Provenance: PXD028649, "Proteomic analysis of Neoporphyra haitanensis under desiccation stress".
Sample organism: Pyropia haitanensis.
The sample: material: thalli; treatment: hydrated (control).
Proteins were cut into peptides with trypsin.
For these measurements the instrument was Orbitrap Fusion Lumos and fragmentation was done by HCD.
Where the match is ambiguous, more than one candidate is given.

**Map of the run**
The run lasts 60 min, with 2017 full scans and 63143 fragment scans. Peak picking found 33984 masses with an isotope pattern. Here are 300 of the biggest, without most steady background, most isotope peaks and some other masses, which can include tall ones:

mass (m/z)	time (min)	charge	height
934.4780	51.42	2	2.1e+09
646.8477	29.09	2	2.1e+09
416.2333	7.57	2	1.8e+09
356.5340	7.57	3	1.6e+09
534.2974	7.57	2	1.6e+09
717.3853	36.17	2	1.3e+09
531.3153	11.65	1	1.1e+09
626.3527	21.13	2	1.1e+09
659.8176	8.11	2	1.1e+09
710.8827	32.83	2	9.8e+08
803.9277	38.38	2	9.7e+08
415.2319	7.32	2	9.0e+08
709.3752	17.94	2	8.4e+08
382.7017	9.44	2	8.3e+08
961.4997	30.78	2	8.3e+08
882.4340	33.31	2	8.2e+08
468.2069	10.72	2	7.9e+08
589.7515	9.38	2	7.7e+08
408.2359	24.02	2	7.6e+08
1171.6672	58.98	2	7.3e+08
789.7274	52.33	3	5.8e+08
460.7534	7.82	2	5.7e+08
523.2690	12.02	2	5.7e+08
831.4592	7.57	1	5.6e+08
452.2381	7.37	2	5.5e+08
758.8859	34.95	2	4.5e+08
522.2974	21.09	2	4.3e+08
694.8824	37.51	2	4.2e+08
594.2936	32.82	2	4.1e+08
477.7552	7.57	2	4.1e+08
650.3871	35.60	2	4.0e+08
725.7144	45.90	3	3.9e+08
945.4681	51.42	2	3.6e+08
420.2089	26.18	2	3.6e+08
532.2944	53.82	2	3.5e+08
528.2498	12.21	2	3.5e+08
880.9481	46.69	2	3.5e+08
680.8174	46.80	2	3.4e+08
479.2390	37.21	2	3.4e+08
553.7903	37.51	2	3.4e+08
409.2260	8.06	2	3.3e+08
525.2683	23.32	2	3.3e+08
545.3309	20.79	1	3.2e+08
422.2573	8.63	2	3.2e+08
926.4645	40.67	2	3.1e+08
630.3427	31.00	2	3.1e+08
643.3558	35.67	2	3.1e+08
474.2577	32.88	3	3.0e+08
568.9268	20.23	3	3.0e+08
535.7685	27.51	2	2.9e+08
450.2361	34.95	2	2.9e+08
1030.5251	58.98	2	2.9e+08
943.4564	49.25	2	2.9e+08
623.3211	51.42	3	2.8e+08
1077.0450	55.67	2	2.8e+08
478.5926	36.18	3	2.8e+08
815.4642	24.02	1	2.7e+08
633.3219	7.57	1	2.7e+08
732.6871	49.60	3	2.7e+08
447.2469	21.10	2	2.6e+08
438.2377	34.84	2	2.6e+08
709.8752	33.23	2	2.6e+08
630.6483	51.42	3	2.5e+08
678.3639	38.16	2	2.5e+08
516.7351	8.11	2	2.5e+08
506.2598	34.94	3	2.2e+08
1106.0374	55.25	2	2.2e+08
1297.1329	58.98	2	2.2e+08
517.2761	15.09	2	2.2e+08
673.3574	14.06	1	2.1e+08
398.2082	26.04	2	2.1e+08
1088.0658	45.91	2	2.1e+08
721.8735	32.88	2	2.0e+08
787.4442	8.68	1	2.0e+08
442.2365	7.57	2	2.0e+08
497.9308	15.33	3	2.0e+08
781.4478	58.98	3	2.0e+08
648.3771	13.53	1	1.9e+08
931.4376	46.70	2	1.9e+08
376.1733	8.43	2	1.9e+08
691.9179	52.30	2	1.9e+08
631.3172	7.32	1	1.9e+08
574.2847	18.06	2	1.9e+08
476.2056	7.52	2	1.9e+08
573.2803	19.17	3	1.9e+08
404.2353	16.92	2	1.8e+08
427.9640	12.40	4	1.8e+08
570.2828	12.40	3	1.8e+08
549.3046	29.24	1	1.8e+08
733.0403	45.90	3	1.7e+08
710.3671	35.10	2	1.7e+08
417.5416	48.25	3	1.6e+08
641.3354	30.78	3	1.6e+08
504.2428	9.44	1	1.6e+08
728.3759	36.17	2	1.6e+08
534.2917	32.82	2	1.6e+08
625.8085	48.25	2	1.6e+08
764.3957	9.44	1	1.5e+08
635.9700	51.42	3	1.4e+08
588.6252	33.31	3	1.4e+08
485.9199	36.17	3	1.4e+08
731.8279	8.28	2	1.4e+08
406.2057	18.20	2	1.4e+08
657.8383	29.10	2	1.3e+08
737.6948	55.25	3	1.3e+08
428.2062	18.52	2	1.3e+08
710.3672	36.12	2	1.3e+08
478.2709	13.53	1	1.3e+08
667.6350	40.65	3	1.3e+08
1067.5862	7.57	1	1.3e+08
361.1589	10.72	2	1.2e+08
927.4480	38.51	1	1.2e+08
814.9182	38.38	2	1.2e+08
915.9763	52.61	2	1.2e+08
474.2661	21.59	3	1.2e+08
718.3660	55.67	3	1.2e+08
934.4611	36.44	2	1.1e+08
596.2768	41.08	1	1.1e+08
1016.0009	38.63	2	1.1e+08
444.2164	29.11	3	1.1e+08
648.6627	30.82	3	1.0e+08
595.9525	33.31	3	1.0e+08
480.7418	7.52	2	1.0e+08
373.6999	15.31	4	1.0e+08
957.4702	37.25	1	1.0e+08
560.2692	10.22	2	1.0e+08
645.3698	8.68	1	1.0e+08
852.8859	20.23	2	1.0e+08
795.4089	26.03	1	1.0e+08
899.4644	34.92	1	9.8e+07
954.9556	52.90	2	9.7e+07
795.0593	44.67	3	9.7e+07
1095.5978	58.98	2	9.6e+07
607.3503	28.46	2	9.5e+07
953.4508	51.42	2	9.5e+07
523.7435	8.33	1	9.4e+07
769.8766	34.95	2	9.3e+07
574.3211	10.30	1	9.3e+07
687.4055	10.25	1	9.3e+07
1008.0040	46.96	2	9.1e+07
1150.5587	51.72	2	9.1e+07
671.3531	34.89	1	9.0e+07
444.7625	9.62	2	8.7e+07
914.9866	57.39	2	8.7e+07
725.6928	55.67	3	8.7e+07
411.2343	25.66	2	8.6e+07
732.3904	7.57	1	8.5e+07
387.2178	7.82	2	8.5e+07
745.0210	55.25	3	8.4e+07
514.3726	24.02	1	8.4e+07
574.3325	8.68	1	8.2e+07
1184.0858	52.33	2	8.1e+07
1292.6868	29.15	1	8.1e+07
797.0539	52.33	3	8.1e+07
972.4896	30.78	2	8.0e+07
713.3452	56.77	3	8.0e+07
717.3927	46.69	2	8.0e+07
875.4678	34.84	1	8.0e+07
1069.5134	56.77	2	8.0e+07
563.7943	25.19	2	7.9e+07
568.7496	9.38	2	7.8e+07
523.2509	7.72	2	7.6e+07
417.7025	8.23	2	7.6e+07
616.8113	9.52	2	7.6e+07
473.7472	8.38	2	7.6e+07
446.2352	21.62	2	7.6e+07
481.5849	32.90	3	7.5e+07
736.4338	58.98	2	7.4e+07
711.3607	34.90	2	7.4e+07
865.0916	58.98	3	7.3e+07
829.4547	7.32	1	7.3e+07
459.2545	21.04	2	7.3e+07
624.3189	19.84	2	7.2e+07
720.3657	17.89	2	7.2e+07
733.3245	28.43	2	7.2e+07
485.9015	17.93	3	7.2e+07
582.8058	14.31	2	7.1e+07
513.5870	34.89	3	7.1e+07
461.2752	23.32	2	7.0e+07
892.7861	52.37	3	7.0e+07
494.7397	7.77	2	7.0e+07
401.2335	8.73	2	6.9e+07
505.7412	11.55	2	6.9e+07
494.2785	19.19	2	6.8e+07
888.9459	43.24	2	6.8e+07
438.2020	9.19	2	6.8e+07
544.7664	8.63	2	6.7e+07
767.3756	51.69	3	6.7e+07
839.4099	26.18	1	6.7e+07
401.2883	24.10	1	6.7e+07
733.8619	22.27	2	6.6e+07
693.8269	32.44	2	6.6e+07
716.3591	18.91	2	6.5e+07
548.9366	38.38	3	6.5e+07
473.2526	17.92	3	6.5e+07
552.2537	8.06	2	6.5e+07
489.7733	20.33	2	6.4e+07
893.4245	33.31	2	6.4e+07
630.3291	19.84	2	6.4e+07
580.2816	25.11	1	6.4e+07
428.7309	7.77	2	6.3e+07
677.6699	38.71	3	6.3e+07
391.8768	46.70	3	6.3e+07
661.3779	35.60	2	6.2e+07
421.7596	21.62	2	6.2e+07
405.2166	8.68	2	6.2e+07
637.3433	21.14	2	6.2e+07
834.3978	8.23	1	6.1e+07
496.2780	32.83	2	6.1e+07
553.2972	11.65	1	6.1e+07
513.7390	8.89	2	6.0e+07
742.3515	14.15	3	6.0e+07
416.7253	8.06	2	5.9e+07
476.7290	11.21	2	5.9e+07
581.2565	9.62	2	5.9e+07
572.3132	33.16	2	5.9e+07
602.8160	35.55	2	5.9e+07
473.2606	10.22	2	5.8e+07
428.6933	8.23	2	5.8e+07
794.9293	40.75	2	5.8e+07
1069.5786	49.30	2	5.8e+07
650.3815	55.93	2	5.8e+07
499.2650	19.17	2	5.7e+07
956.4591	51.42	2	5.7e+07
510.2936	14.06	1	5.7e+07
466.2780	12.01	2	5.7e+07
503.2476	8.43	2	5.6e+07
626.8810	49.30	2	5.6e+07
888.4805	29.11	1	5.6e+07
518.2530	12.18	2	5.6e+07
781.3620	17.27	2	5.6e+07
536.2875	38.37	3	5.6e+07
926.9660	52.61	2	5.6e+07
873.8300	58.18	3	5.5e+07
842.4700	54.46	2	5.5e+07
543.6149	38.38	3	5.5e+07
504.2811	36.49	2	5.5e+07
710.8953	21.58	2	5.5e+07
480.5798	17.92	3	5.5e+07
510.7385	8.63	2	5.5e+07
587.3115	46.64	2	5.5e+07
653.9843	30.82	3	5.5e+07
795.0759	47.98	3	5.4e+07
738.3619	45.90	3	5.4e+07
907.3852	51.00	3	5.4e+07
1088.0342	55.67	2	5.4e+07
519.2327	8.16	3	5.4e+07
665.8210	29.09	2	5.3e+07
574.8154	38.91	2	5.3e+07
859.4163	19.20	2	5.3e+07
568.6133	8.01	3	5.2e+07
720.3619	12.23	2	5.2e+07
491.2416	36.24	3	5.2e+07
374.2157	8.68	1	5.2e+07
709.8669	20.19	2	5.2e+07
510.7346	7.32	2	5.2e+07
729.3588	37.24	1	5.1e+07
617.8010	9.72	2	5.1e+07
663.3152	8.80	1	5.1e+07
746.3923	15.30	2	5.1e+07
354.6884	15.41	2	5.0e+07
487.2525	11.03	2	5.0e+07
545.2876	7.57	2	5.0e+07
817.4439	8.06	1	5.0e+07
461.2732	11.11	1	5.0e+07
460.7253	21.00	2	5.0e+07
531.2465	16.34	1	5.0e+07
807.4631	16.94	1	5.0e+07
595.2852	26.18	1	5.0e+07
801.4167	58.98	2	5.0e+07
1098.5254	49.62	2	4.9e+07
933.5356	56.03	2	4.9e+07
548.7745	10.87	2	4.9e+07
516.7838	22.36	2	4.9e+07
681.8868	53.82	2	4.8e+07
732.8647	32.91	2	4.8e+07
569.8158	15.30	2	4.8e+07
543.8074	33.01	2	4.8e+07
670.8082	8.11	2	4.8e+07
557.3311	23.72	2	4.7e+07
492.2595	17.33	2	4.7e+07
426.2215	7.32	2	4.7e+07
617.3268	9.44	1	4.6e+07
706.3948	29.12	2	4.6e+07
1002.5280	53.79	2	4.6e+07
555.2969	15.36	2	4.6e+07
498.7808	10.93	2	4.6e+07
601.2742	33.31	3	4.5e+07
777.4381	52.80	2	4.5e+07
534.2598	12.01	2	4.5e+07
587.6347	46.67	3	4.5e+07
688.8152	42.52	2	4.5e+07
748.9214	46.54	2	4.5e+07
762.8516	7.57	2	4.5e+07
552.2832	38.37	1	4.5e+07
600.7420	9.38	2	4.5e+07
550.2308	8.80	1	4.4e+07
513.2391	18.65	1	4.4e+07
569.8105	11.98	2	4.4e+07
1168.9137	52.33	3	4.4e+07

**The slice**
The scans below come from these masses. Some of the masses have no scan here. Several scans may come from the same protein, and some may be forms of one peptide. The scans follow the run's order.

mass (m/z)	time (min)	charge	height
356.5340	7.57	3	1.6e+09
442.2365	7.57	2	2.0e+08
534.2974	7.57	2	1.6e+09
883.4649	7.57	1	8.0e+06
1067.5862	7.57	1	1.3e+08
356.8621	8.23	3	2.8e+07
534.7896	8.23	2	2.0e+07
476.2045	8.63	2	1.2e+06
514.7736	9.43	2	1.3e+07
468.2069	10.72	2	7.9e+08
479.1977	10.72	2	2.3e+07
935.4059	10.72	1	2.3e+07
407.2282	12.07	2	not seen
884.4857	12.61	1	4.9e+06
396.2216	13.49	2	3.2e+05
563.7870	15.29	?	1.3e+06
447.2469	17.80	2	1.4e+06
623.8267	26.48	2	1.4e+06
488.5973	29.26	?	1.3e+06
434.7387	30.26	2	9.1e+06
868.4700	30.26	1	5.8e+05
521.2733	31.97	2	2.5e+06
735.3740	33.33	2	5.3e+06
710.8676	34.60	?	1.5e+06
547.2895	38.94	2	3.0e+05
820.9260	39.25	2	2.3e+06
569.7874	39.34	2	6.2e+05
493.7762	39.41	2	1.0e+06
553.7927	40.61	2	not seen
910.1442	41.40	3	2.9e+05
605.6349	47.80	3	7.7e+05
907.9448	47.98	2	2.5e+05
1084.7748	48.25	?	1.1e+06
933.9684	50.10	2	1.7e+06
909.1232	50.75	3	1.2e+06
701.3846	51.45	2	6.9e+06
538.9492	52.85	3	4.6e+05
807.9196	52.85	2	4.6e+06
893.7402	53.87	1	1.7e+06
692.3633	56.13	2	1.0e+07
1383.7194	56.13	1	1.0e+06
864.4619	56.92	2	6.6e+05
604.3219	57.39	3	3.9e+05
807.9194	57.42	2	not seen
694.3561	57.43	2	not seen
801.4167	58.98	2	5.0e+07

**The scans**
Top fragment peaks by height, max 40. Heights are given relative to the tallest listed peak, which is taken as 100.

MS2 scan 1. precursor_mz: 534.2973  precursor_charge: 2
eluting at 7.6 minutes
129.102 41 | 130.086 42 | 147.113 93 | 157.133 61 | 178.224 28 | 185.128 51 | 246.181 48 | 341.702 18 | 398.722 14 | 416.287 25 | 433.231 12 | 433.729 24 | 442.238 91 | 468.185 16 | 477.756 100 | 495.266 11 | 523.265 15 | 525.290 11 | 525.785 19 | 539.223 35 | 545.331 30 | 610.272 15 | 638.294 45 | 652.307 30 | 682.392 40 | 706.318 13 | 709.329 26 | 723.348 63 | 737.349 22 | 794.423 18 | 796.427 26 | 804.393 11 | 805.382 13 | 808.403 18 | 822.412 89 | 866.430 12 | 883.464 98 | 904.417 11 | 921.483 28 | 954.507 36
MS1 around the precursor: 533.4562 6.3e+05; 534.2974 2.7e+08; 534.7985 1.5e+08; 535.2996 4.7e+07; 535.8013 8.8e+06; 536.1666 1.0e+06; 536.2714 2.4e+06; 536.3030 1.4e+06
Candidate peptides:
- LASNHEAVVK (confidence 99%)
Peak annotations: y1-H2O 129.102, y1-NH3 130.086, y1 147.113, a2 157.133, b2 185.128, y2 246.181, y6(2+) 341.702, y7(2+) 398.722, y4 416.287, y8-H2O(2+) 433.231, y8-NH3(2+) 433.729, y8(2+) 442.238, internal SNHE 468.185, y9(2+) 477.756, a5 495.266, b5 523.265, precursor-H2O(2+) 525.290, precursor-NH3(2+) 525.785, y5 545.331, b6 652.307, y6 682.392, b7-NH3 706.318, b7 723.348, a8 794.423, y7 796.427, b8-H2O 804.393, b8-NH3 805.382, b8 822.412, y8-NH3 866.430, y8 883.464, b9 921.483, y9 954.507

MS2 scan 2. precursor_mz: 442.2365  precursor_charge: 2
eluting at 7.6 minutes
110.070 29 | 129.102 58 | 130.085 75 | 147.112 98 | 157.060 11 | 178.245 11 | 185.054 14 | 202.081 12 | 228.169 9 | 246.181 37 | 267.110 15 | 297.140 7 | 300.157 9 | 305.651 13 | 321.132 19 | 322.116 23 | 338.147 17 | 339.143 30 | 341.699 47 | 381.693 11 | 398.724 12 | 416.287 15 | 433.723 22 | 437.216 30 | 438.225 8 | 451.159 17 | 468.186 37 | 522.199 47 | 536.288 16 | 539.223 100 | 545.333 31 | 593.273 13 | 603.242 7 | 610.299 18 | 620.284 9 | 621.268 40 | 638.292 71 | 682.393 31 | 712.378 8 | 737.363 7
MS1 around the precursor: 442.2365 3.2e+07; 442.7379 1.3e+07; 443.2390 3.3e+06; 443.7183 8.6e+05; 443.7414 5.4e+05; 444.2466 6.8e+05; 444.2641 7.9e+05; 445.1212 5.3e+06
Against scan 1, this peptide measures about 184.12 Da lighter. The two peak together, so the shorter may have broken off the longer in the ion source. Shared peaks include that scan's y1, y2, y4, y5, y6, y6(2+) and y7(2+). Shifted by that mass: that scan's b5 to 339.143 (b3 here), b6 to 468.186 (b4 here), b7 to 539.223 (b5 here), b8 to 638.292 (b6 here), b9 to 737.363 (b7 here).
Candidate peptides:
- SNHEAVVK (confidence 99%)
Peak annotations: imm(H) 110.070, y1-H2O 129.102, y1-NH3 130.085, y1 147.112, b2-NH3 185.054, b2 202.081, y2-H2O 228.169, y2 246.181, internal HE 267.110, internal EAV 300.157, b3-H2O 321.132, b3-NH3 322.116, internal HEA 338.147, b3 339.143, y6(2+) 341.699, y7(2+) 398.724, y4 416.287, precursor-NH3(2+) 433.723, internal HEAV 437.216, b4-NH3 451.159, b4 468.186, b5-NH3 522.199, b5 539.223, y5 545.333, a6 610.299, b6-H2O 620.284, b6-NH3 621.268, b6 638.292, y6 682.393, b7 737.363

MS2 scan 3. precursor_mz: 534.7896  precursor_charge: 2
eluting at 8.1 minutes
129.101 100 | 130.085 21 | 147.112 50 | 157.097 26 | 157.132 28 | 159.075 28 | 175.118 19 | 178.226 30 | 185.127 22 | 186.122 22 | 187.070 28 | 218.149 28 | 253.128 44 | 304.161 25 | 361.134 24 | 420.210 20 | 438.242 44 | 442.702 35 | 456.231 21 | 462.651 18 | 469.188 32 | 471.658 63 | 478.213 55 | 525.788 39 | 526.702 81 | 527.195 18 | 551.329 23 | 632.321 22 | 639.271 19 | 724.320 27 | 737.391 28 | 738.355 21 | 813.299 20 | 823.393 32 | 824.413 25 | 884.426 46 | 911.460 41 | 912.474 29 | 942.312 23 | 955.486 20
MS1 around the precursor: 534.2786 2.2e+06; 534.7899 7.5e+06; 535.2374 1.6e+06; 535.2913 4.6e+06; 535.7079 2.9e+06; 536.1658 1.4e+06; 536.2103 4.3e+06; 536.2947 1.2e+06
Relative to scan 1, this peptide measures about 0.98 Da heavier. The peaks in common include that scan's b2 and y1. Shifted by that mass: scan 1's b7 to 724.320, b8 to 823.393, y9 to 955.486.
Candidate peptides:
- LASN[+0.9840]HEAVVK (confidence 90%)
Peak annotations: y1-H2O 129.101, y1-NH3 130.085, y1 147.112, a2 157.132, b2 185.127, b7 724.320, b8 823.393, y9 955.486

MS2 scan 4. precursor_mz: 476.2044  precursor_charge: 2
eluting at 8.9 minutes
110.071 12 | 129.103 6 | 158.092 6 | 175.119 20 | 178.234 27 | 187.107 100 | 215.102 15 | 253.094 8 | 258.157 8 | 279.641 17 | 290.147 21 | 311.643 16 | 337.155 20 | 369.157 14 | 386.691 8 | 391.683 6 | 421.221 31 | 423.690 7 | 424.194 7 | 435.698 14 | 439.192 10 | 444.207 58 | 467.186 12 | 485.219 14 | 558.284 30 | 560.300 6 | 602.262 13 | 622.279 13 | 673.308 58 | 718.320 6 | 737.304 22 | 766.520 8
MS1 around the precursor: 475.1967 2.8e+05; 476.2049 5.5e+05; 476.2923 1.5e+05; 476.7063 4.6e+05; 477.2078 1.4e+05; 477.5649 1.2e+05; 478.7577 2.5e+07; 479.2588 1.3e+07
Candidate peptides:
- DVDHYM[+15.9949]R (confidence 98%)
Peak annotations: imm(H) 110.071, y1-NH3 158.092, y1 175.119, a2 187.107, b2 215.102, y2-CH4SO 258.157, y4-CH4SO(2+) 279.641, y4(2+) 311.643, y5-CH4SO(2+) 337.155, y5(2+) 369.157, y3-CH4SO 421.221, a4 439.192, precursor-CH4SO(2+) 444.207, b4 467.186, y3 485.219, y4 622.279, y5-CH4SO 673.308, y5 737.304

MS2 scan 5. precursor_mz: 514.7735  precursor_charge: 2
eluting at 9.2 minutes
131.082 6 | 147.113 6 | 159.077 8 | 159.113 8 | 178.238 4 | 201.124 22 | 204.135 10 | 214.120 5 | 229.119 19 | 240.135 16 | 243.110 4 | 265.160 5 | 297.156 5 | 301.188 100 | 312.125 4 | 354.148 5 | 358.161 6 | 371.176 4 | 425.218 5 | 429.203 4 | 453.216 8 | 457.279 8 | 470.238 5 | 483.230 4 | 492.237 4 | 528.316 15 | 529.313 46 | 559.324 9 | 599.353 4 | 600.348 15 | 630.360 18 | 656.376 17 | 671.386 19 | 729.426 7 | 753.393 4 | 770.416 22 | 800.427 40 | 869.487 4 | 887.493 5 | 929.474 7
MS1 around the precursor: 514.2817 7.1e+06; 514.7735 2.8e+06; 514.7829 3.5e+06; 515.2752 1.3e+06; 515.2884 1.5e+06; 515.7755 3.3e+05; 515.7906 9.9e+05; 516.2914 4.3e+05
Candidate peptides:
- VEEAAPVASR (confidence 99%)
Peak annotations: a2 201.124, b2 229.119, internal AAP 240.135, y5(2+) 265.160, b3 358.161, b4 429.203, y5 529.313, y6 600.348, y7 671.386, y8 800.427, y9 929.474

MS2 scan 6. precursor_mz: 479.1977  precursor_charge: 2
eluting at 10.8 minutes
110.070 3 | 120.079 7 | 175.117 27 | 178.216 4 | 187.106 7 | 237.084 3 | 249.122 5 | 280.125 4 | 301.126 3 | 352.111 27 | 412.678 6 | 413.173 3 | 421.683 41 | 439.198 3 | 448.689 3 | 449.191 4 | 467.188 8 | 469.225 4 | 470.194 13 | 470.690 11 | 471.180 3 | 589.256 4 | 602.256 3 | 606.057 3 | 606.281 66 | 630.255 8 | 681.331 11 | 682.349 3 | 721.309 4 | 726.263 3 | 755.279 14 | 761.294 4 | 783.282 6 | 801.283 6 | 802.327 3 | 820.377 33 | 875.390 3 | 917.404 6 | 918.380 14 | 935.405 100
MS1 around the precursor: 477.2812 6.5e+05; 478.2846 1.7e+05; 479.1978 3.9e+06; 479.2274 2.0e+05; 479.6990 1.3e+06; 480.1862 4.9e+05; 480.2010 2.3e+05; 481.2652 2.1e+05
Candidate peptides:
- DVDHYMR plus a sodium ion in place of a proton (+21.982 Da), site not determined (confidence 90%)
Peak annotations: imm(H) 110.070, y1 175.117, b2 237.084, b3 352.111, y3 469.225, precursor-H2O(2+) 470.194, y4-NH3 589.256, y4 606.281, y5 721.309, a6 755.279, b6 783.282, y6 820.377

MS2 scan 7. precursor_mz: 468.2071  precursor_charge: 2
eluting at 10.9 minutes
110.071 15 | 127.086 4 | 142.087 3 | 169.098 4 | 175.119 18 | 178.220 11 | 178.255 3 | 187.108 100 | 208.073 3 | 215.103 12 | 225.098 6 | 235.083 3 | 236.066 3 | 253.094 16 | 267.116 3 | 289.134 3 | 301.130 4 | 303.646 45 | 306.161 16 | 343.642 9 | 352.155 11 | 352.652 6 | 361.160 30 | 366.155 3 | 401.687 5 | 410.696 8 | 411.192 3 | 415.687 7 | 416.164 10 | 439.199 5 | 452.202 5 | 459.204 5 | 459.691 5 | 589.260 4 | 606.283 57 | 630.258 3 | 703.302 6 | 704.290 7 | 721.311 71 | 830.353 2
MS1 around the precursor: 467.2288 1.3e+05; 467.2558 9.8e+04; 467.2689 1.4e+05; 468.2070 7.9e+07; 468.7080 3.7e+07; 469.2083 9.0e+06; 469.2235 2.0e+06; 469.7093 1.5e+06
Relative to scan 4, the neutral mass is about 15.99 Da lighter. Recurring here: that scan's b2 and y1. Shifted by that mass, divided by the ion's charge: scan 4's y4 to 606.283, y4(2+) to 303.646, y5 to 721.311, y5(2+) to 361.160.
Candidate peptides:
- DVDHYMR (confidence 95%)
Peak annotations: imm(H) 110.071, y1 175.119, a2 187.108, b2 215.103, internal DH-CO 225.098, internal DH 253.094, y2-NH3 289.134, internal HY 301.130, y4(2+) 303.646, y2 306.161, y5-H2O(2+) 352.155, y5(2+) 361.160, y6-H2O(2+) 401.687, y6(2+) 410.696, y3-NH3 452.202, precursor-H2O(2+) 459.204, precursor-NH3(2+) 459.691, y4-NH3 589.260, y4 606.283, b5 630.258, y5-H2O 703.302, y5-NH3 704.290, y5 721.311

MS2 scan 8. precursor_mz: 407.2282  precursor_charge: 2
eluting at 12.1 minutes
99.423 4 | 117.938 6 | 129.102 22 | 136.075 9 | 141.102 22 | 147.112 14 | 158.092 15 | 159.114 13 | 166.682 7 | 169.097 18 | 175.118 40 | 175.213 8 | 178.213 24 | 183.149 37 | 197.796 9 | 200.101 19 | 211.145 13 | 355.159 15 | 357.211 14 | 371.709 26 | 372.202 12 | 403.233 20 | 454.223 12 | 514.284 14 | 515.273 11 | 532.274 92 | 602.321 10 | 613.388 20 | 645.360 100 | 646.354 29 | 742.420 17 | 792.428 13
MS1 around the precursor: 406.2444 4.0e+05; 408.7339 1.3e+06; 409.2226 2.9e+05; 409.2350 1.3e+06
Candidate peptides:
- APIEVER (confidence 90%)
Peak annotations: a2 141.102, y1-NH3 158.092, b2 169.097, y1 175.118, internal PI-CO 183.149, internal PI 211.145, y6(2+) 371.709, y3 403.233, y4 532.274, y5 645.360, y6 742.420

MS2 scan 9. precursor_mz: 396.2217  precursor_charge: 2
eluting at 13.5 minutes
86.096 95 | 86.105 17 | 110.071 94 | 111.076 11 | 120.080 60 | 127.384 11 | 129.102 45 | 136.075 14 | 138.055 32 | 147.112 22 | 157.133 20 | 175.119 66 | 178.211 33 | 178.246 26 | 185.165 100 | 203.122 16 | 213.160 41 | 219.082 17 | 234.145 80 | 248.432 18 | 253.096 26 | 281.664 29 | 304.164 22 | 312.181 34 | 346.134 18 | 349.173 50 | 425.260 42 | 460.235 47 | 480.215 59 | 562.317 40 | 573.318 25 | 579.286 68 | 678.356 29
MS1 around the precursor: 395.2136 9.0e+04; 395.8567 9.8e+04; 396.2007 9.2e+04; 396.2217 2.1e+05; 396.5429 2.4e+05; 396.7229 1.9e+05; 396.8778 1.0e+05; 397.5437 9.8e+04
Candidate peptides:
- IVVMDSK (confidence 99%)
Peak annotations: imm(L/I) 86.096, y1-H2O 129.102, y1 147.112, a2 185.165, b2 213.160, y2 234.145, y3 349.173, b4-H2O 425.260, y4 480.215, y5 579.286, y6 678.356

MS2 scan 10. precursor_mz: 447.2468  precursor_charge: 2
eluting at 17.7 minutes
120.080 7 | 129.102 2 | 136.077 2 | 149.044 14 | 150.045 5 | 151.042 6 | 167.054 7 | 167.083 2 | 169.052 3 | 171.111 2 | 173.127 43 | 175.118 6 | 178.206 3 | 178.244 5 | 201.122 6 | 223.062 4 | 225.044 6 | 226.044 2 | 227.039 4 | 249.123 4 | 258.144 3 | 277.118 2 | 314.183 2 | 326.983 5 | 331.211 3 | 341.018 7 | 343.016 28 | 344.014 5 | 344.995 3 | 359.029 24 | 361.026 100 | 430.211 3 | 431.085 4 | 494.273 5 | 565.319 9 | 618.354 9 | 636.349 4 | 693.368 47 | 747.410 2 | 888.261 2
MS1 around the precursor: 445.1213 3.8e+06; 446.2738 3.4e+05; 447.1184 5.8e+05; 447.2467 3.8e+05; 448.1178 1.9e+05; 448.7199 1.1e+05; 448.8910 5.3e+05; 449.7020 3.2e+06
Candidate peptides:
- SLGAAYGVR (confidence 99%)
Peak annotations: imm(Y) 136.077, a2 173.127, y1 175.118, b2 201.122, b3 258.144, y3-NH3 314.183, y3 331.211, y4 494.273, y5 565.319, y6 636.349, y7 693.368

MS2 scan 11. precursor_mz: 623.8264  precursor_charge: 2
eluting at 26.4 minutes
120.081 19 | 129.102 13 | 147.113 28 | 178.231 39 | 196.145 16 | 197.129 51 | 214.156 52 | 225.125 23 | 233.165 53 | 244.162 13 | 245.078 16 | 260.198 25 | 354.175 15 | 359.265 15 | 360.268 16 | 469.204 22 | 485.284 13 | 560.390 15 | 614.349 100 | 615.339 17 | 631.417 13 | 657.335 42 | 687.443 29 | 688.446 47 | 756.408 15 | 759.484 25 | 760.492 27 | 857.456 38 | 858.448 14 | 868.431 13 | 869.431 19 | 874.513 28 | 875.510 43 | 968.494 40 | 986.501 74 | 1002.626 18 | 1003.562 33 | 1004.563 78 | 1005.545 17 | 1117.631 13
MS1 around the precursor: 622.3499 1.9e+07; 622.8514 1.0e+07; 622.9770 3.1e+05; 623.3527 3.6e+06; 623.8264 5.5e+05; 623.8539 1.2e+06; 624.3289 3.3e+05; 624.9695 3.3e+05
Candidate peptides:
- FIETVGDNVPR (confidence 95%)
Peak annotations: imm(F) 120.081, a2 233.165, y4 485.284, y6 657.335, y7 756.408, y8 857.456, y9-H2O 968.494, y9 986.501

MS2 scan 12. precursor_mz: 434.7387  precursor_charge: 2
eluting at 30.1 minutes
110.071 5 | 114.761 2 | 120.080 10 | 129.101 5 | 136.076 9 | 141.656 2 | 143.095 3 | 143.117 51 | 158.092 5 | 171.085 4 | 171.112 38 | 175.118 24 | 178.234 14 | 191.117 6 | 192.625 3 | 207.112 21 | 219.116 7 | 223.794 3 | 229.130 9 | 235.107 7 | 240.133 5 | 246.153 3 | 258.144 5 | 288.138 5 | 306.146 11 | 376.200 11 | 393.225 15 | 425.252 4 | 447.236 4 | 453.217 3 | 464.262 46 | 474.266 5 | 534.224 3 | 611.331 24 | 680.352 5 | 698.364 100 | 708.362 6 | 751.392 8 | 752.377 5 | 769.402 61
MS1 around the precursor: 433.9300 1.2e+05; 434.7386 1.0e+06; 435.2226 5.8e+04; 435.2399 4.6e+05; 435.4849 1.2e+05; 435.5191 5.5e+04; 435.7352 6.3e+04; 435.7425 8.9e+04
Candidate peptides:
- VASFAFAR (confidence 99%)
Peak annotations: imm(F) 120.080, a2 143.117, y1-NH3 158.092, b2 171.112, y1 175.118, internal SF-CO 207.112, y2-NH3 229.130, internal SF 235.107, b3-H2O 240.133, y2 246.153, b3 258.144, internal ASF 306.146, y3-NH3 376.200, y3 393.225, y4-NH3 447.236, internal SFAF 453.217, y4 464.262, y5 611.331, y6-H2O 680.352, y6 698.364, y7-H2O 751.392, y7-NH3 752.377, y7 769.402

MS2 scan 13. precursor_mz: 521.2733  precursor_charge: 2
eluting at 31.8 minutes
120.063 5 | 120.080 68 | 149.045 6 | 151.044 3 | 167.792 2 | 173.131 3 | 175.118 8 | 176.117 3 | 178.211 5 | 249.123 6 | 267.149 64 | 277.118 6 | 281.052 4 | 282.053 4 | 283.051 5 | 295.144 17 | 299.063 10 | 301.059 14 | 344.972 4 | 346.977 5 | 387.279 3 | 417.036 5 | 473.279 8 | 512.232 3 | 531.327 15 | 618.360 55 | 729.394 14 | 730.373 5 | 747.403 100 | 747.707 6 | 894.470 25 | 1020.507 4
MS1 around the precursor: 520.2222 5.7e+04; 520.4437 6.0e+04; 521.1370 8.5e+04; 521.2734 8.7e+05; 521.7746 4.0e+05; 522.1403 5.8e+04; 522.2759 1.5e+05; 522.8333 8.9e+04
Candidate peptides:
- FFESGSLVR (confidence 99%)
Peak annotations: imm(F) 120.080, y1 175.118, internal FE-CO 249.123, a2 267.149, internal FE 277.118, b2 295.144, y5 531.327, y6 618.360, y7-H2O 729.394, y7-NH3 730.373, y7 747.403, y8 894.470

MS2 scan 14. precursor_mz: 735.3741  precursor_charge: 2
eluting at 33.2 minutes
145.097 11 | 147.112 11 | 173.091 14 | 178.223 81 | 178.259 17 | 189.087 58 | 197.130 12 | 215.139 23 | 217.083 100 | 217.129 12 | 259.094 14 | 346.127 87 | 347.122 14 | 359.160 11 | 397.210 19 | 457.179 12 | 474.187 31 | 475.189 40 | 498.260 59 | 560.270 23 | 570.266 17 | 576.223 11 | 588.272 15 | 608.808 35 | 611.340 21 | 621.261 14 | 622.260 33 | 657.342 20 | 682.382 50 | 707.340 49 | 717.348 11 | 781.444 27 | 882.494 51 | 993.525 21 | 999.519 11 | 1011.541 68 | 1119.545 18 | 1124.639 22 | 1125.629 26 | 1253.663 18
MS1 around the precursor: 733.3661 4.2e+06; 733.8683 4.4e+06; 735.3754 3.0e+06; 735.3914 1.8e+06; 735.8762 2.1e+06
Candidate peptides: not identified

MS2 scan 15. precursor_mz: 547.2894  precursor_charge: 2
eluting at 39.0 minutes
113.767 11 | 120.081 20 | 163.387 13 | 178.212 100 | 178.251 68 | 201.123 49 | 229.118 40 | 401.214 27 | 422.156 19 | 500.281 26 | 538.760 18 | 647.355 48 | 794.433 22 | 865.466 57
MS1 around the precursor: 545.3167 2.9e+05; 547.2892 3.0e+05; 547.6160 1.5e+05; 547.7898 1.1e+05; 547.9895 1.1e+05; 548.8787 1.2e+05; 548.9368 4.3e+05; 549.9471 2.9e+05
Candidate peptides:
- VEAFFVPER (confidence 99%)
Peak annotations: imm(F) 120.081, a2 201.123, b2 229.118, y3 401.214, y4 500.281, y5 647.355, y6 794.433, y7 865.466

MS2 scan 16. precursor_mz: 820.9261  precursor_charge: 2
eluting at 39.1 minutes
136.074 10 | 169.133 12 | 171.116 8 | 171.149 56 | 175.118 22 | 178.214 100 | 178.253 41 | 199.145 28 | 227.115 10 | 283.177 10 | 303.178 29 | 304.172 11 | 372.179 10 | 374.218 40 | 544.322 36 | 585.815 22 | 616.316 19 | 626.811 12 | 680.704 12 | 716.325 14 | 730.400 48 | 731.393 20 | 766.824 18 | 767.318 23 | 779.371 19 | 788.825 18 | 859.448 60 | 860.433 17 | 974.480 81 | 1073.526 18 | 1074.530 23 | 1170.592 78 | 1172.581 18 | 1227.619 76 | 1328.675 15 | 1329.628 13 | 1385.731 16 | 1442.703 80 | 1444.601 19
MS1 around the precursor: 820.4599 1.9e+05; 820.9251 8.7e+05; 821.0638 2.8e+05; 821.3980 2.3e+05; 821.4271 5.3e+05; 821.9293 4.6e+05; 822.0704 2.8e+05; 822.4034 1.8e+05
Candidate peptides:
- VVGGTGPVDEWGIAGAR (confidence 99%)
Peak annotations: a2 171.149, y1 175.118, b2 199.145, y3 303.178, y4 374.218, y6 544.322, y7 730.400, y8 859.448, y9 974.480, y10 1073.526, y10 iso1 1074.530, y11 1170.592, y12 1227.619, y13 1328.675, y15 1442.703

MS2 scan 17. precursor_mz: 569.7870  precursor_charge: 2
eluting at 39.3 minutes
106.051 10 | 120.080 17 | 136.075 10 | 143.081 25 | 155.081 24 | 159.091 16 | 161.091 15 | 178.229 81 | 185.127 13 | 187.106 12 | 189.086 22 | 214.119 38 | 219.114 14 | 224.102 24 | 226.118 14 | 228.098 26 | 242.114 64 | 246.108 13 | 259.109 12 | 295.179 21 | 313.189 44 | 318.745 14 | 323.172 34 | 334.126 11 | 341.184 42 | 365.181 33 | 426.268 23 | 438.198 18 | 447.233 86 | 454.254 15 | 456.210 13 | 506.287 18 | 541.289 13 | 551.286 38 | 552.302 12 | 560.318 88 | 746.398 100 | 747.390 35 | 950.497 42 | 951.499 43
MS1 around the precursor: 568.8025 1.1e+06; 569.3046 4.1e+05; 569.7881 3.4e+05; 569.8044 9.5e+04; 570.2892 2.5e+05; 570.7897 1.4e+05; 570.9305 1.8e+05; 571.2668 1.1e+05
Candidate peptides:
- STGFWLGSAGR (confidence 99%)
Peak annotations: imm(F) 120.080, imm(W) 159.091, a2 161.091, b2 189.086, b3-H2O 228.098, b3 246.108, y7-NH3(2+) 365.181, y5 447.233, y6 560.318, y7 746.398, y9 950.497, y9 iso1 951.499

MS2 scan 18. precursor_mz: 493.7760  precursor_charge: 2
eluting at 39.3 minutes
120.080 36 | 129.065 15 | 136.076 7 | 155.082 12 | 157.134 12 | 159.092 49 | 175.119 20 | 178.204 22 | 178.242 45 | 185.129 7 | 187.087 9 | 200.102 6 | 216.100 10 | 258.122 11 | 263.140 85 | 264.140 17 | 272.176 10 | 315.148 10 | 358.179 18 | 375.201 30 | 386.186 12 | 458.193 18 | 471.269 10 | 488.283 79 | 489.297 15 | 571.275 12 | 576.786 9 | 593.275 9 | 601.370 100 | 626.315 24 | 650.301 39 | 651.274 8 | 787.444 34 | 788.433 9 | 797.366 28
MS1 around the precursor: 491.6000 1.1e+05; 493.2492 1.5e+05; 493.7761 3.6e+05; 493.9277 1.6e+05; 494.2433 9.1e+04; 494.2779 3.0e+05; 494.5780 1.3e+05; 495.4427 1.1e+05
Candidate peptides:
- AGAWLLAER (confidence 99%)
Peak annotations: b2 129.065, internal LA-CO 157.134, imm(W) 159.092, y1 175.119, internal LA 185.129, b3 200.102, internal AW 258.122, internal GAW 315.148, y3-NH3 358.179, y3 375.201, b4 386.186, y4 488.283, y5 601.370, y6 787.444

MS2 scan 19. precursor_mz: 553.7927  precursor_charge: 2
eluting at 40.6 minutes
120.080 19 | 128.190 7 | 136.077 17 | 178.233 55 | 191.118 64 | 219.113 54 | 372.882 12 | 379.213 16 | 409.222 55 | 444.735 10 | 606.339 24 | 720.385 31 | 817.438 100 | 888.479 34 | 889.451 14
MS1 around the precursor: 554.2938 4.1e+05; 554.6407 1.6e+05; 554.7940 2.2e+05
Candidate peptides:
- AFAPNNLFGR (confidence 99%)
Peak annotations: imm(F) 120.080, a2 191.118, b2 219.113, y3 379.213, y7(2+) 409.222, y8(2+) 444.735, y5 606.339, y6 720.385, y7 817.438, y8 888.479

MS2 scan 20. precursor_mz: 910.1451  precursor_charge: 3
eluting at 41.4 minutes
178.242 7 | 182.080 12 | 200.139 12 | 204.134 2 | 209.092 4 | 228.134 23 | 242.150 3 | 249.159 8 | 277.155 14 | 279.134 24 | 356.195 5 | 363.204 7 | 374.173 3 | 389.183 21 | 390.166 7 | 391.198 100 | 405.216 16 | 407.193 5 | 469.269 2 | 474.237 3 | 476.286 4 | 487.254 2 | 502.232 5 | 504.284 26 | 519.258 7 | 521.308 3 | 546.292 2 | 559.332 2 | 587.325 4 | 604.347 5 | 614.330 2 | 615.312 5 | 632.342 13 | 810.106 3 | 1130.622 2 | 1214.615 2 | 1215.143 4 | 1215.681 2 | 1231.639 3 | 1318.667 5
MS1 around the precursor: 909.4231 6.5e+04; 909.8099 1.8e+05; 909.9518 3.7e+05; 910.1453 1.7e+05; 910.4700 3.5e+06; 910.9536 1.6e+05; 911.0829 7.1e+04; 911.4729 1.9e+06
Candidate peptides: unidentified

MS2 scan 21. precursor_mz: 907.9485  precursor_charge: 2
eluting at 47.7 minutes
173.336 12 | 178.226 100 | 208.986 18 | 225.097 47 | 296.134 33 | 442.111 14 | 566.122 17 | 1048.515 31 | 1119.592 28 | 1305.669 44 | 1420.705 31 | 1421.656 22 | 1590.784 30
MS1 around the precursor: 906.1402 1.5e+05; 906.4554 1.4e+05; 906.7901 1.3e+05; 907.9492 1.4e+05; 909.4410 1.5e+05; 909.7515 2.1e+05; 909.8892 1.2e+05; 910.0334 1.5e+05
Candidate peptides:
- SHAVDWAATAVEMGTLR (confidence 90%)
Peak annotations: b2 225.097, b3 296.134, y11 1119.592, y12 1305.669, y13 1420.705, y15 1590.784

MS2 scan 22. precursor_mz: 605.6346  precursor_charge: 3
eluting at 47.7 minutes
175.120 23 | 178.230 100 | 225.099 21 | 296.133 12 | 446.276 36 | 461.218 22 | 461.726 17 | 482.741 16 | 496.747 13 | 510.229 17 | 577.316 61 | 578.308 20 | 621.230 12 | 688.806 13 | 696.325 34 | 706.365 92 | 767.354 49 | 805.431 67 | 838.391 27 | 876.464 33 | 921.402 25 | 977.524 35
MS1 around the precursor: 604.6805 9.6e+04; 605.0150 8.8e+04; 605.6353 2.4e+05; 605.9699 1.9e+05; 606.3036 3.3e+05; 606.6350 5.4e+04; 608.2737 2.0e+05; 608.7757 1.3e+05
Candidate peptides:
- SHAVDWAATAVEMGTLR (confidence 99%)
Peak annotations: y1 175.120, b2 225.099, b3 296.133, y4 446.276, b9-H2O(2+) 461.218, b5 510.229, y5 577.316, b6 696.325, y6 706.365, b7 767.354, y7 805.431, b8 838.391, y8 876.464, y9 977.524

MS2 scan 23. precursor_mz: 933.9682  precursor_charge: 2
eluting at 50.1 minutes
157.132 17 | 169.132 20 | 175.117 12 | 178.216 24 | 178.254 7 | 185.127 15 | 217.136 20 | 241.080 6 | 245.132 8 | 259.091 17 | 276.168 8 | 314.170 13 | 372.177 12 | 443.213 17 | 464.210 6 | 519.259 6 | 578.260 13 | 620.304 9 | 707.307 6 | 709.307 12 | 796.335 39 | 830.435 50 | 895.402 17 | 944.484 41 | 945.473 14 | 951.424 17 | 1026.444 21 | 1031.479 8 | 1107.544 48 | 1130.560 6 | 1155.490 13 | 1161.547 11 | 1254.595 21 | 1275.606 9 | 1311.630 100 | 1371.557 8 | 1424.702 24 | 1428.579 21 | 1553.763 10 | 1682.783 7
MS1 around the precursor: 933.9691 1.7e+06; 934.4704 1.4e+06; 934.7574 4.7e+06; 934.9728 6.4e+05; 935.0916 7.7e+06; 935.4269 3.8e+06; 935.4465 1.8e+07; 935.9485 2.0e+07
Candidate peptides:
- AIEELGFYNPITNETR (confidence 99%)
Peak annotations: a2 157.132, y1 175.117, b2 185.127, internal EE-H2O 241.080, internal EE 259.091, y2 276.168, b3 314.170, internal IEE 372.177, b4 443.213, y4 519.259, y5 620.304, y7 830.435, y8 944.484, y9 1107.544, y10 1254.595, y11 1311.630, y12 1424.702, y13 1553.763, y14 1682.783
Likely also present: LMNSDFKDPLNVGSEEMVSMNDMAK (3+, m/z 934.75): b2 245.132, y5 578.260, y7 796.335, y8 895.402, b8 951.424, y9 1026.444, y10 1155.490, b11 1275.606, y12 1371.557, y13 1428.579

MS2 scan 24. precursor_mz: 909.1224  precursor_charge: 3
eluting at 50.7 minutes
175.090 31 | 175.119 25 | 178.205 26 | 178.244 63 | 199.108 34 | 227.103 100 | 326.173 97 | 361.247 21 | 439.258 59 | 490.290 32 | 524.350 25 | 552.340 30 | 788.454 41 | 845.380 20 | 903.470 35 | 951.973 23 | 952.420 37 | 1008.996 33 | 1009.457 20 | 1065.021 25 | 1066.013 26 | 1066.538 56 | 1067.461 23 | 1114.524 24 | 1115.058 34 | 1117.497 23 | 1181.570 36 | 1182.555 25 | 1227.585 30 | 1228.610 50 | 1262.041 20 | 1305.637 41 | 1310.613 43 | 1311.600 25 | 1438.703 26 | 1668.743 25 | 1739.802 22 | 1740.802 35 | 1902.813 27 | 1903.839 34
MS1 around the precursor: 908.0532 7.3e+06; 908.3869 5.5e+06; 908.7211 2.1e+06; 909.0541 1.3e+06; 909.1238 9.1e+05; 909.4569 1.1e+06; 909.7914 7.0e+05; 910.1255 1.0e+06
Candidate peptides:
- SAIPEVLLYADDKEDYDAQVETLK (confidence 99%)
Peak annotations: internal PEV 326.173, y3 361.247, internal IPEV 439.258, y4 490.290, internal PEVLL 552.340, y7 788.454, y8 903.470, y18(2+) 1065.021, y9 1066.538, y10 1181.570, y21(2+) 1227.585, y11 1310.613, y12 1438.703, y14 1668.743, y15 1739.802, y15 iso1 1740.802

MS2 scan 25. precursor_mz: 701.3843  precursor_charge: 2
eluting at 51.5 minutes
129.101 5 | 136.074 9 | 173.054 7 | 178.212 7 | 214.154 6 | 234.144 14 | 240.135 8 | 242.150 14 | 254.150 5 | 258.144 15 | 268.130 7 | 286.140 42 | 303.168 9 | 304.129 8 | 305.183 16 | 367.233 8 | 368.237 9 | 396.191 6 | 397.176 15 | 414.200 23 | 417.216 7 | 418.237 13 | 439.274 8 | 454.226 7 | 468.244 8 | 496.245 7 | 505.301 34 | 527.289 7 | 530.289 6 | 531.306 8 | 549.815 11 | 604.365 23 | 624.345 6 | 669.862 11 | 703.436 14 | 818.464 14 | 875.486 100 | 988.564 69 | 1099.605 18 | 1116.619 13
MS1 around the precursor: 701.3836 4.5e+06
Candidate peptides:
- DGLQLGDVVSLASK (confidence 99%)
Peak annotations: y1-H2O 129.101, b2 173.054, internal LQ-CO 214.154, y2 234.144, internal LQ 242.150, a3 258.144, b3-H2O 268.130, b3 286.140, y3 305.183, b4-H2O 396.191, b4-NH3 397.176, b4 414.200, y5 505.301, b5 527.289, y11-H2O(2+) 549.815, y6 604.365, y7 703.436, y8 818.464, y9 875.486, y10 988.564, y11-NH3 1099.605, y11 1116.619

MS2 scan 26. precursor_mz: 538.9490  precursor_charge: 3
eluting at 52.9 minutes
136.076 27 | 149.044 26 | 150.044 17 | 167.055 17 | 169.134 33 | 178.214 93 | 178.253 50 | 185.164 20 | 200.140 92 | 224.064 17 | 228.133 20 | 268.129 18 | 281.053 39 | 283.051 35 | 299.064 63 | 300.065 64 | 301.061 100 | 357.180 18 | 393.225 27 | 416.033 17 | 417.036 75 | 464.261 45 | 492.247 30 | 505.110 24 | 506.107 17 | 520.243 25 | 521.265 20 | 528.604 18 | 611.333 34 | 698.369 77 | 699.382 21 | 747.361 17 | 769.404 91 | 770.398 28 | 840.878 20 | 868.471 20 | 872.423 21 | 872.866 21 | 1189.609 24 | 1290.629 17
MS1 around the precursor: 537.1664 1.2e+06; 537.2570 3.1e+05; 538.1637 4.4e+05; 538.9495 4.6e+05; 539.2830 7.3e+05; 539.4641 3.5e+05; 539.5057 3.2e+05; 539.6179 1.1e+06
Relative to scan 12, the neutral mass is about 746.36 Da heavier. The peaks in common include scan 12's y3, y4, y5, y6 and y7.
Candidate peptides:
- NLPTSAYVASFAFAR (confidence 99%)
Peak annotations: imm(Y) 136.076, a2 200.140, b2 228.133, internal PTSA 357.180, y3 393.225, y4 464.261, internal PTSAY 520.243, y5 611.333, y6 698.369, b7 747.361, y7 769.404, y8 868.471, y11 1189.609, y12 1290.629

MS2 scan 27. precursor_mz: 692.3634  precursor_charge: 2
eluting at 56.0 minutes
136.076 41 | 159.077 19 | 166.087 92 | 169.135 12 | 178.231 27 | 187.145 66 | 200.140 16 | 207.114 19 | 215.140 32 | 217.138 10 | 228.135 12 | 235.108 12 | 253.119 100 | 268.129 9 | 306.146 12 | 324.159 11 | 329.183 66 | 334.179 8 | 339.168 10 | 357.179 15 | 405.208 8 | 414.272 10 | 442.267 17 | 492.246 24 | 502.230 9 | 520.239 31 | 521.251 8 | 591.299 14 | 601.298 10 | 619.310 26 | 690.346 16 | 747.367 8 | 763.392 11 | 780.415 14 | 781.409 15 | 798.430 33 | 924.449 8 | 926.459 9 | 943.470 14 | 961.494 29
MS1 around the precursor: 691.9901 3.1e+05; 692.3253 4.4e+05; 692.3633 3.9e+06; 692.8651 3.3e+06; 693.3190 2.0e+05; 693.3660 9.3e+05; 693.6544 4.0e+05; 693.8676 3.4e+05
Candidate peptides:
- TLNLPTSAYVASF (confidence 99%)
Peak annotations: imm(Y) 136.076, internal SA 159.077, y1 166.087, a2 187.145, internal LN-CO 200.140, b2 215.140, internal LN 228.135, y2-H2O 235.108, y2 253.119, y3-H2O 306.146, y3 324.159, b3 329.183, internal AYV 334.179, internal PTSA 357.179, a4 414.272, b4 442.267, internal PTSAY 520.239, internal PTSAYV 619.310, b8-NH3 781.409, y9-H2O 924.449, b9 961.494

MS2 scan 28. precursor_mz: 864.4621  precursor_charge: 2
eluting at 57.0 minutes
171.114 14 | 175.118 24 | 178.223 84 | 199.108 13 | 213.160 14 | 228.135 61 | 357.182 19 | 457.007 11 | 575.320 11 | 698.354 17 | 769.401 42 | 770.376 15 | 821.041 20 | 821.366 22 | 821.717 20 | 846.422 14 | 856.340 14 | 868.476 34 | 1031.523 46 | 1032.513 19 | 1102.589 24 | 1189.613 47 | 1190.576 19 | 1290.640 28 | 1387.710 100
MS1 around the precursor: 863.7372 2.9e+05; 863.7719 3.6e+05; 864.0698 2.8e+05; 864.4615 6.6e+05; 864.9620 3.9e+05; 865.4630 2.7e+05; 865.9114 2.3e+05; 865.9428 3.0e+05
Against scan 26, the neutral mass is about 113.08 Da heavier. The peaks in common include that scan's y6, y7, y8, y11 and y12.
Candidate peptides:
- LNLPTSAYVASFAFAR (confidence 99%)
Peak annotations: internal VA 171.114, y1 175.118, internal PT 199.108, b2 228.135, y6 698.354, y7 769.401, y8 868.476, y9 1031.523, y10 1102.589, y11 1189.613, y12 1290.640, y13 1387.710

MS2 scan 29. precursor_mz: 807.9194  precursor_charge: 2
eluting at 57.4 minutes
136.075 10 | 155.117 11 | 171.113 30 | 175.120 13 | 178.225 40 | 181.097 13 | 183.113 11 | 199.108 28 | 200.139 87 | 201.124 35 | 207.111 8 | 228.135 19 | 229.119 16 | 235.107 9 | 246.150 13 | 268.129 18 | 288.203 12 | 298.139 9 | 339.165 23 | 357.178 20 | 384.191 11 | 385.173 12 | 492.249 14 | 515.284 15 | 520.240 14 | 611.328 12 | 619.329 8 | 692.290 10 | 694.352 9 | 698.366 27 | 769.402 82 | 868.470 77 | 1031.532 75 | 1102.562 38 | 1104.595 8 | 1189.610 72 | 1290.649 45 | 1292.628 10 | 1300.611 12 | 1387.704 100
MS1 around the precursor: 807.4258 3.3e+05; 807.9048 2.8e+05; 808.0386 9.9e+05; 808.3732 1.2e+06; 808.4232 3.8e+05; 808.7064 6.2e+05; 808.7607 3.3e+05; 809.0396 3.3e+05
Same neutral mass as scan 26, in a different charge state, but 5 min later. The peaks in common include scan 26's b2, y5, y6, y7, y8, y11 and y12.
Candidate peptides:
- NLPTSAYVASFAFAR (confidence 99%)
Peak annotations: imm(Y) 136.075, internal VA 171.113, y1 175.120, internal PT-H2O 181.097, internal PT 199.108, a2 200.139, internal AY-CO 207.111, b2 228.135, internal AY 235.107, internal PTSA 357.178, internal PTSAY 520.240, y5 611.328, y13(2+) 694.352, y6 698.366, y7 769.402, y8 868.470, y9 1031.532, y10 1102.562, y11 1189.610, y12 1290.649, y13 1387.704

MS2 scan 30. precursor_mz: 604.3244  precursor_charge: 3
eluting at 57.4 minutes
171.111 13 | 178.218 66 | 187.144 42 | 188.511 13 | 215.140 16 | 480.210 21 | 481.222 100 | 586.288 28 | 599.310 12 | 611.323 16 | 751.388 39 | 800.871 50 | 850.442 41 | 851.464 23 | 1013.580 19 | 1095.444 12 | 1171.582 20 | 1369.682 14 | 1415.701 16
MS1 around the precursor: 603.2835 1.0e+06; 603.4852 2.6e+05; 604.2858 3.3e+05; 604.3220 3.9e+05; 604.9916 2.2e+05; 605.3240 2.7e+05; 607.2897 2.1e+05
Candidate peptides:
- TLNLPTSAYVAS[-18.0106]FAFAR (confidence 40%)
Peak annotations: a2 187.144, b2 215.140, y11(2+) 586.288, y5 611.323, y7 751.388, y8 850.442, y11 1171.582, y13 1369.682

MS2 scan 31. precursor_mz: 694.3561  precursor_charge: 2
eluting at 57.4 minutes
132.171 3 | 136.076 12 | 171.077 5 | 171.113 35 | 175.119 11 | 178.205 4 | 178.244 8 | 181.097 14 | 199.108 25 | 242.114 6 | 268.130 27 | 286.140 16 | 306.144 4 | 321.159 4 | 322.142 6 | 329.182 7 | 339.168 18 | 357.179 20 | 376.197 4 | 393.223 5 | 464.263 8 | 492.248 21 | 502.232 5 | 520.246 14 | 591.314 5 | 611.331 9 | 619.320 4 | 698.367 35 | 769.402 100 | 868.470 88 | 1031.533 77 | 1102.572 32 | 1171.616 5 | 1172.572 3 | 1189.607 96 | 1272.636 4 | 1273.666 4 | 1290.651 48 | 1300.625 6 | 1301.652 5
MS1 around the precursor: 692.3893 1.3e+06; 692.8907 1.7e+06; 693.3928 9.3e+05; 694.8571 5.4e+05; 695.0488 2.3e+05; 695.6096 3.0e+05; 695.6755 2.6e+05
Relative to scan 29, the neutral mass is about 227.13 Da lighter. The peaks in common include that scan's y5, y6, y7, y8, y9, y10, y11 and y12.
Candidate peptides:
- PTSAYVASFAFAR (confidence 99%)
Peak annotations: imm(Y) 136.076, a2 171.113, y1 175.119, b2-H2O 181.097, b2 199.108, b3-H2O 268.130, b3 286.140, internal ASF 306.144, internal SAY 322.142, a4 329.182, b4-H2O 339.168, b4 357.179, y3-NH3 376.197, y3 393.223, y4 464.263, a5 492.248, b5-H2O 502.232, b5 520.246, a6 591.314, y5 611.331, b6 619.320, y6 698.367, y7 769.402, y8 868.470, y9 1031.533, y10 1102.572, y11-NH3 1172.572, y11 1189.607, y12-H2O 1272.636, y12 1290.651

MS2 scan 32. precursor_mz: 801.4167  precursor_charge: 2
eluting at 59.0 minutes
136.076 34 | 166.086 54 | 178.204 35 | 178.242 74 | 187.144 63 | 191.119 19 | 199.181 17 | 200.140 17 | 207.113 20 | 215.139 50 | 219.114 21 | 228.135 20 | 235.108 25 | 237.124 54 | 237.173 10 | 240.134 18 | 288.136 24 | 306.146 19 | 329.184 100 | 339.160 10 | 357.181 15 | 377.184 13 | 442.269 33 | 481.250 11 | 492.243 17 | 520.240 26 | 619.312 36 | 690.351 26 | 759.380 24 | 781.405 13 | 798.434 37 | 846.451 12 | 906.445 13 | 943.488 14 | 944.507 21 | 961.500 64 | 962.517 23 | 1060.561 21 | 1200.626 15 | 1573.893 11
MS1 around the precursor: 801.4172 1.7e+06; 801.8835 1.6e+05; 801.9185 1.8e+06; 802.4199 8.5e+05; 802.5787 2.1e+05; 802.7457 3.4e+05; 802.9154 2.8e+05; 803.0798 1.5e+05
Against scan 27, the neutral mass is about 218.11 Da heavier. The peaks in common include scan 27's b2, b3, b4, b9 and y1.
Candidate peptides:
- TLNLPTSAYVASFAF (confidence 99%)
Peak annotations: imm(Y) 136.076, y1 166.086, a2 187.144, internal LN-CO 200.140, internal AY-CO 207.113, b2 215.139, y2-H2O 219.114, internal LN 228.135, internal AY 235.108, y2 237.124, internal ASF-H2O 288.136, internal ASF 306.146, b3 329.184, internal ASFA 377.184, b4 442.269, internal PTSAY 520.240, internal PTSAYV 619.312, b8-NH3 781.405, b8 798.434, b9-H2O 943.488, b9 961.500, b10 1060.561, b12-H2O 1200.626

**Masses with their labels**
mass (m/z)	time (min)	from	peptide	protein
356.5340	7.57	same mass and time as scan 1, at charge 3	LASNHEAVVK	cpeA
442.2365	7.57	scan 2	SNHEAVVK	cpeA
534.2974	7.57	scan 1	LASNHEAVVK	cpeA
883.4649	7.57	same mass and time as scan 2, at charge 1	SNHEAVVK	cpeA
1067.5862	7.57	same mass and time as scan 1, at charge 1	LASNHEAVVK	cpeA
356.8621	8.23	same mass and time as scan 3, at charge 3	LASN[+0.9840]HEAVVK	cpeA
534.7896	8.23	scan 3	LASN[+0.9840]HEAVVK	cpeA
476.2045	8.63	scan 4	DVDHYM[+15.9949]R	cpeA
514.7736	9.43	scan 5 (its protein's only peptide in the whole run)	VEEAAPVASR	Uncharacterized protein (A0ACC3BUS2) (rests on one peptide)
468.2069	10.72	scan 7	DVDHYMR	cpeA
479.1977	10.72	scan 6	DVDHYMR with a sodium ion in place of a proton (+21.982 Da); the site is not settled	cpeA
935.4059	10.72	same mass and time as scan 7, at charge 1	DVDHYMR	cpeA
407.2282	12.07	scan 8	APIEVER	Uncharacterized protein (A0ACC3C633)
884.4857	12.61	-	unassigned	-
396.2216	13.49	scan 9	IVVMDSK	rps16
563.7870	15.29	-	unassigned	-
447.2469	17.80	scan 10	SLGAAYGVR	Uncharacterized protein (A0ACC3C092)
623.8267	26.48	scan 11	FIETVGDNVPR	Uncharacterized protein (A0ACC3BJ73)
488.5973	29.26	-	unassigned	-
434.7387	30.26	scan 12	VASFAFAR	cpeA
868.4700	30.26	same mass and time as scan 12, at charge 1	VASFAFAR	cpeA
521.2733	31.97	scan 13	FFESGSLVR	Uncharacterized protein (A0ACC3CK42)
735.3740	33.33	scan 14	unassigned	-
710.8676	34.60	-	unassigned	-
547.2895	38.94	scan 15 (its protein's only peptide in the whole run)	VEAFFVPER	Uncharacterized protein (A0ACC3BJ08) (rests on one peptide)
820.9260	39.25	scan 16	VVGGTGPVDEWGIAGAR	cpeA
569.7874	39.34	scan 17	STGFWLGSAGR	Uncharacterized protein (A0ACC3BJ73)
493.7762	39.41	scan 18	AGAWLLAER	Uncharacterized protein (A0ACC3C092)
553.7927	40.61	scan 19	AFAPNNLFGR	Uncharacterized protein (A0ACC3BJ73)
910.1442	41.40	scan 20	unassigned	-
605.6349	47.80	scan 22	SHAVDWAATAVEMGTLR	Uncharacterized protein (A0ACC3CBF9)
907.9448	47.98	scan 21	SHAVDWAATAVEMGTLR	Uncharacterized protein (A0ACC3CBF9)
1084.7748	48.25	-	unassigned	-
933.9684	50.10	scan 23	AIEELGFYNPITNETR	rps16
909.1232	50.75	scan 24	SAIPEVLLYADDKEDYDAQVETLK	Uncharacterized protein (A0ACC3C914)
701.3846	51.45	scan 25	DGLQLGDVVSLASK	Uncharacterized protein (A0ACC3C914)
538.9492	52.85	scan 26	NLPTSAYVASFAFAR	cpeA
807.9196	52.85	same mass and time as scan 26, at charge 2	NLPTSAYVASFAFAR	cpeA
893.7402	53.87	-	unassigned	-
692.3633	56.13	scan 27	TLNLPTSAYVASF	cpeA
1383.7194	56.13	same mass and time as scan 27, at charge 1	TLNLPTSAYVASF	cpeA
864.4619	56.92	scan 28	LNLPTSAYVASFAFAR	cpeA
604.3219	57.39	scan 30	TLNLPTSAYVAS[-18.0106]FAFAR (only a guess)	cpeA, if the peptide is right
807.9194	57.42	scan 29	NLPTSAYVASFAFAR	cpeA
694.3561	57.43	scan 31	PTSAYVASFAFAR	cpeA
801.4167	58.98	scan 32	TLNLPTSAYVASFAF	cpeA

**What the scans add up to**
- Scans 1, 2, 3, 4, 6, 7, 12, 16, 26, 27, 28, 29, 31 and 32: 10 peptides of R-phycoerythrin alpha chain (cpeA, O20206, Pyropia yezoensis). These scans cover residues 44-53, 85-91, 98-114 and 119-135 of its 164 residues. Scan 30 may belong here too.
- Scans 9 and 23: 2 peptides of Small ribosomal subunit protein bS16c (rps16, M9PS19, Pyropia haitanensis). These scans cover residues 19-25 and 32-47 of its 82 residues.
- Scans 10 and 18: 2 peptides of Uncharacterized protein (I4F81_005778, A0ACC3C092, Pyropia yezoensis). These scans cover residues 818-826 and 895-903 of its 1253 residues.
- Scans 11, 17 and 19: 3 peptides of Uncharacterized protein (I4F81_000600, A0ACC3BJ73, Pyropia yezoensis). These scans cover residues 37-46, 50-60 and 131-141 of its 411 residues.
- Scans 24 and 25: 2 peptides of Uncharacterized protein (I4F81_009291, A0ACC3C914, Pyropia yezoensis). These scans cover residues 188-201 and 486-509 of its 675 residues.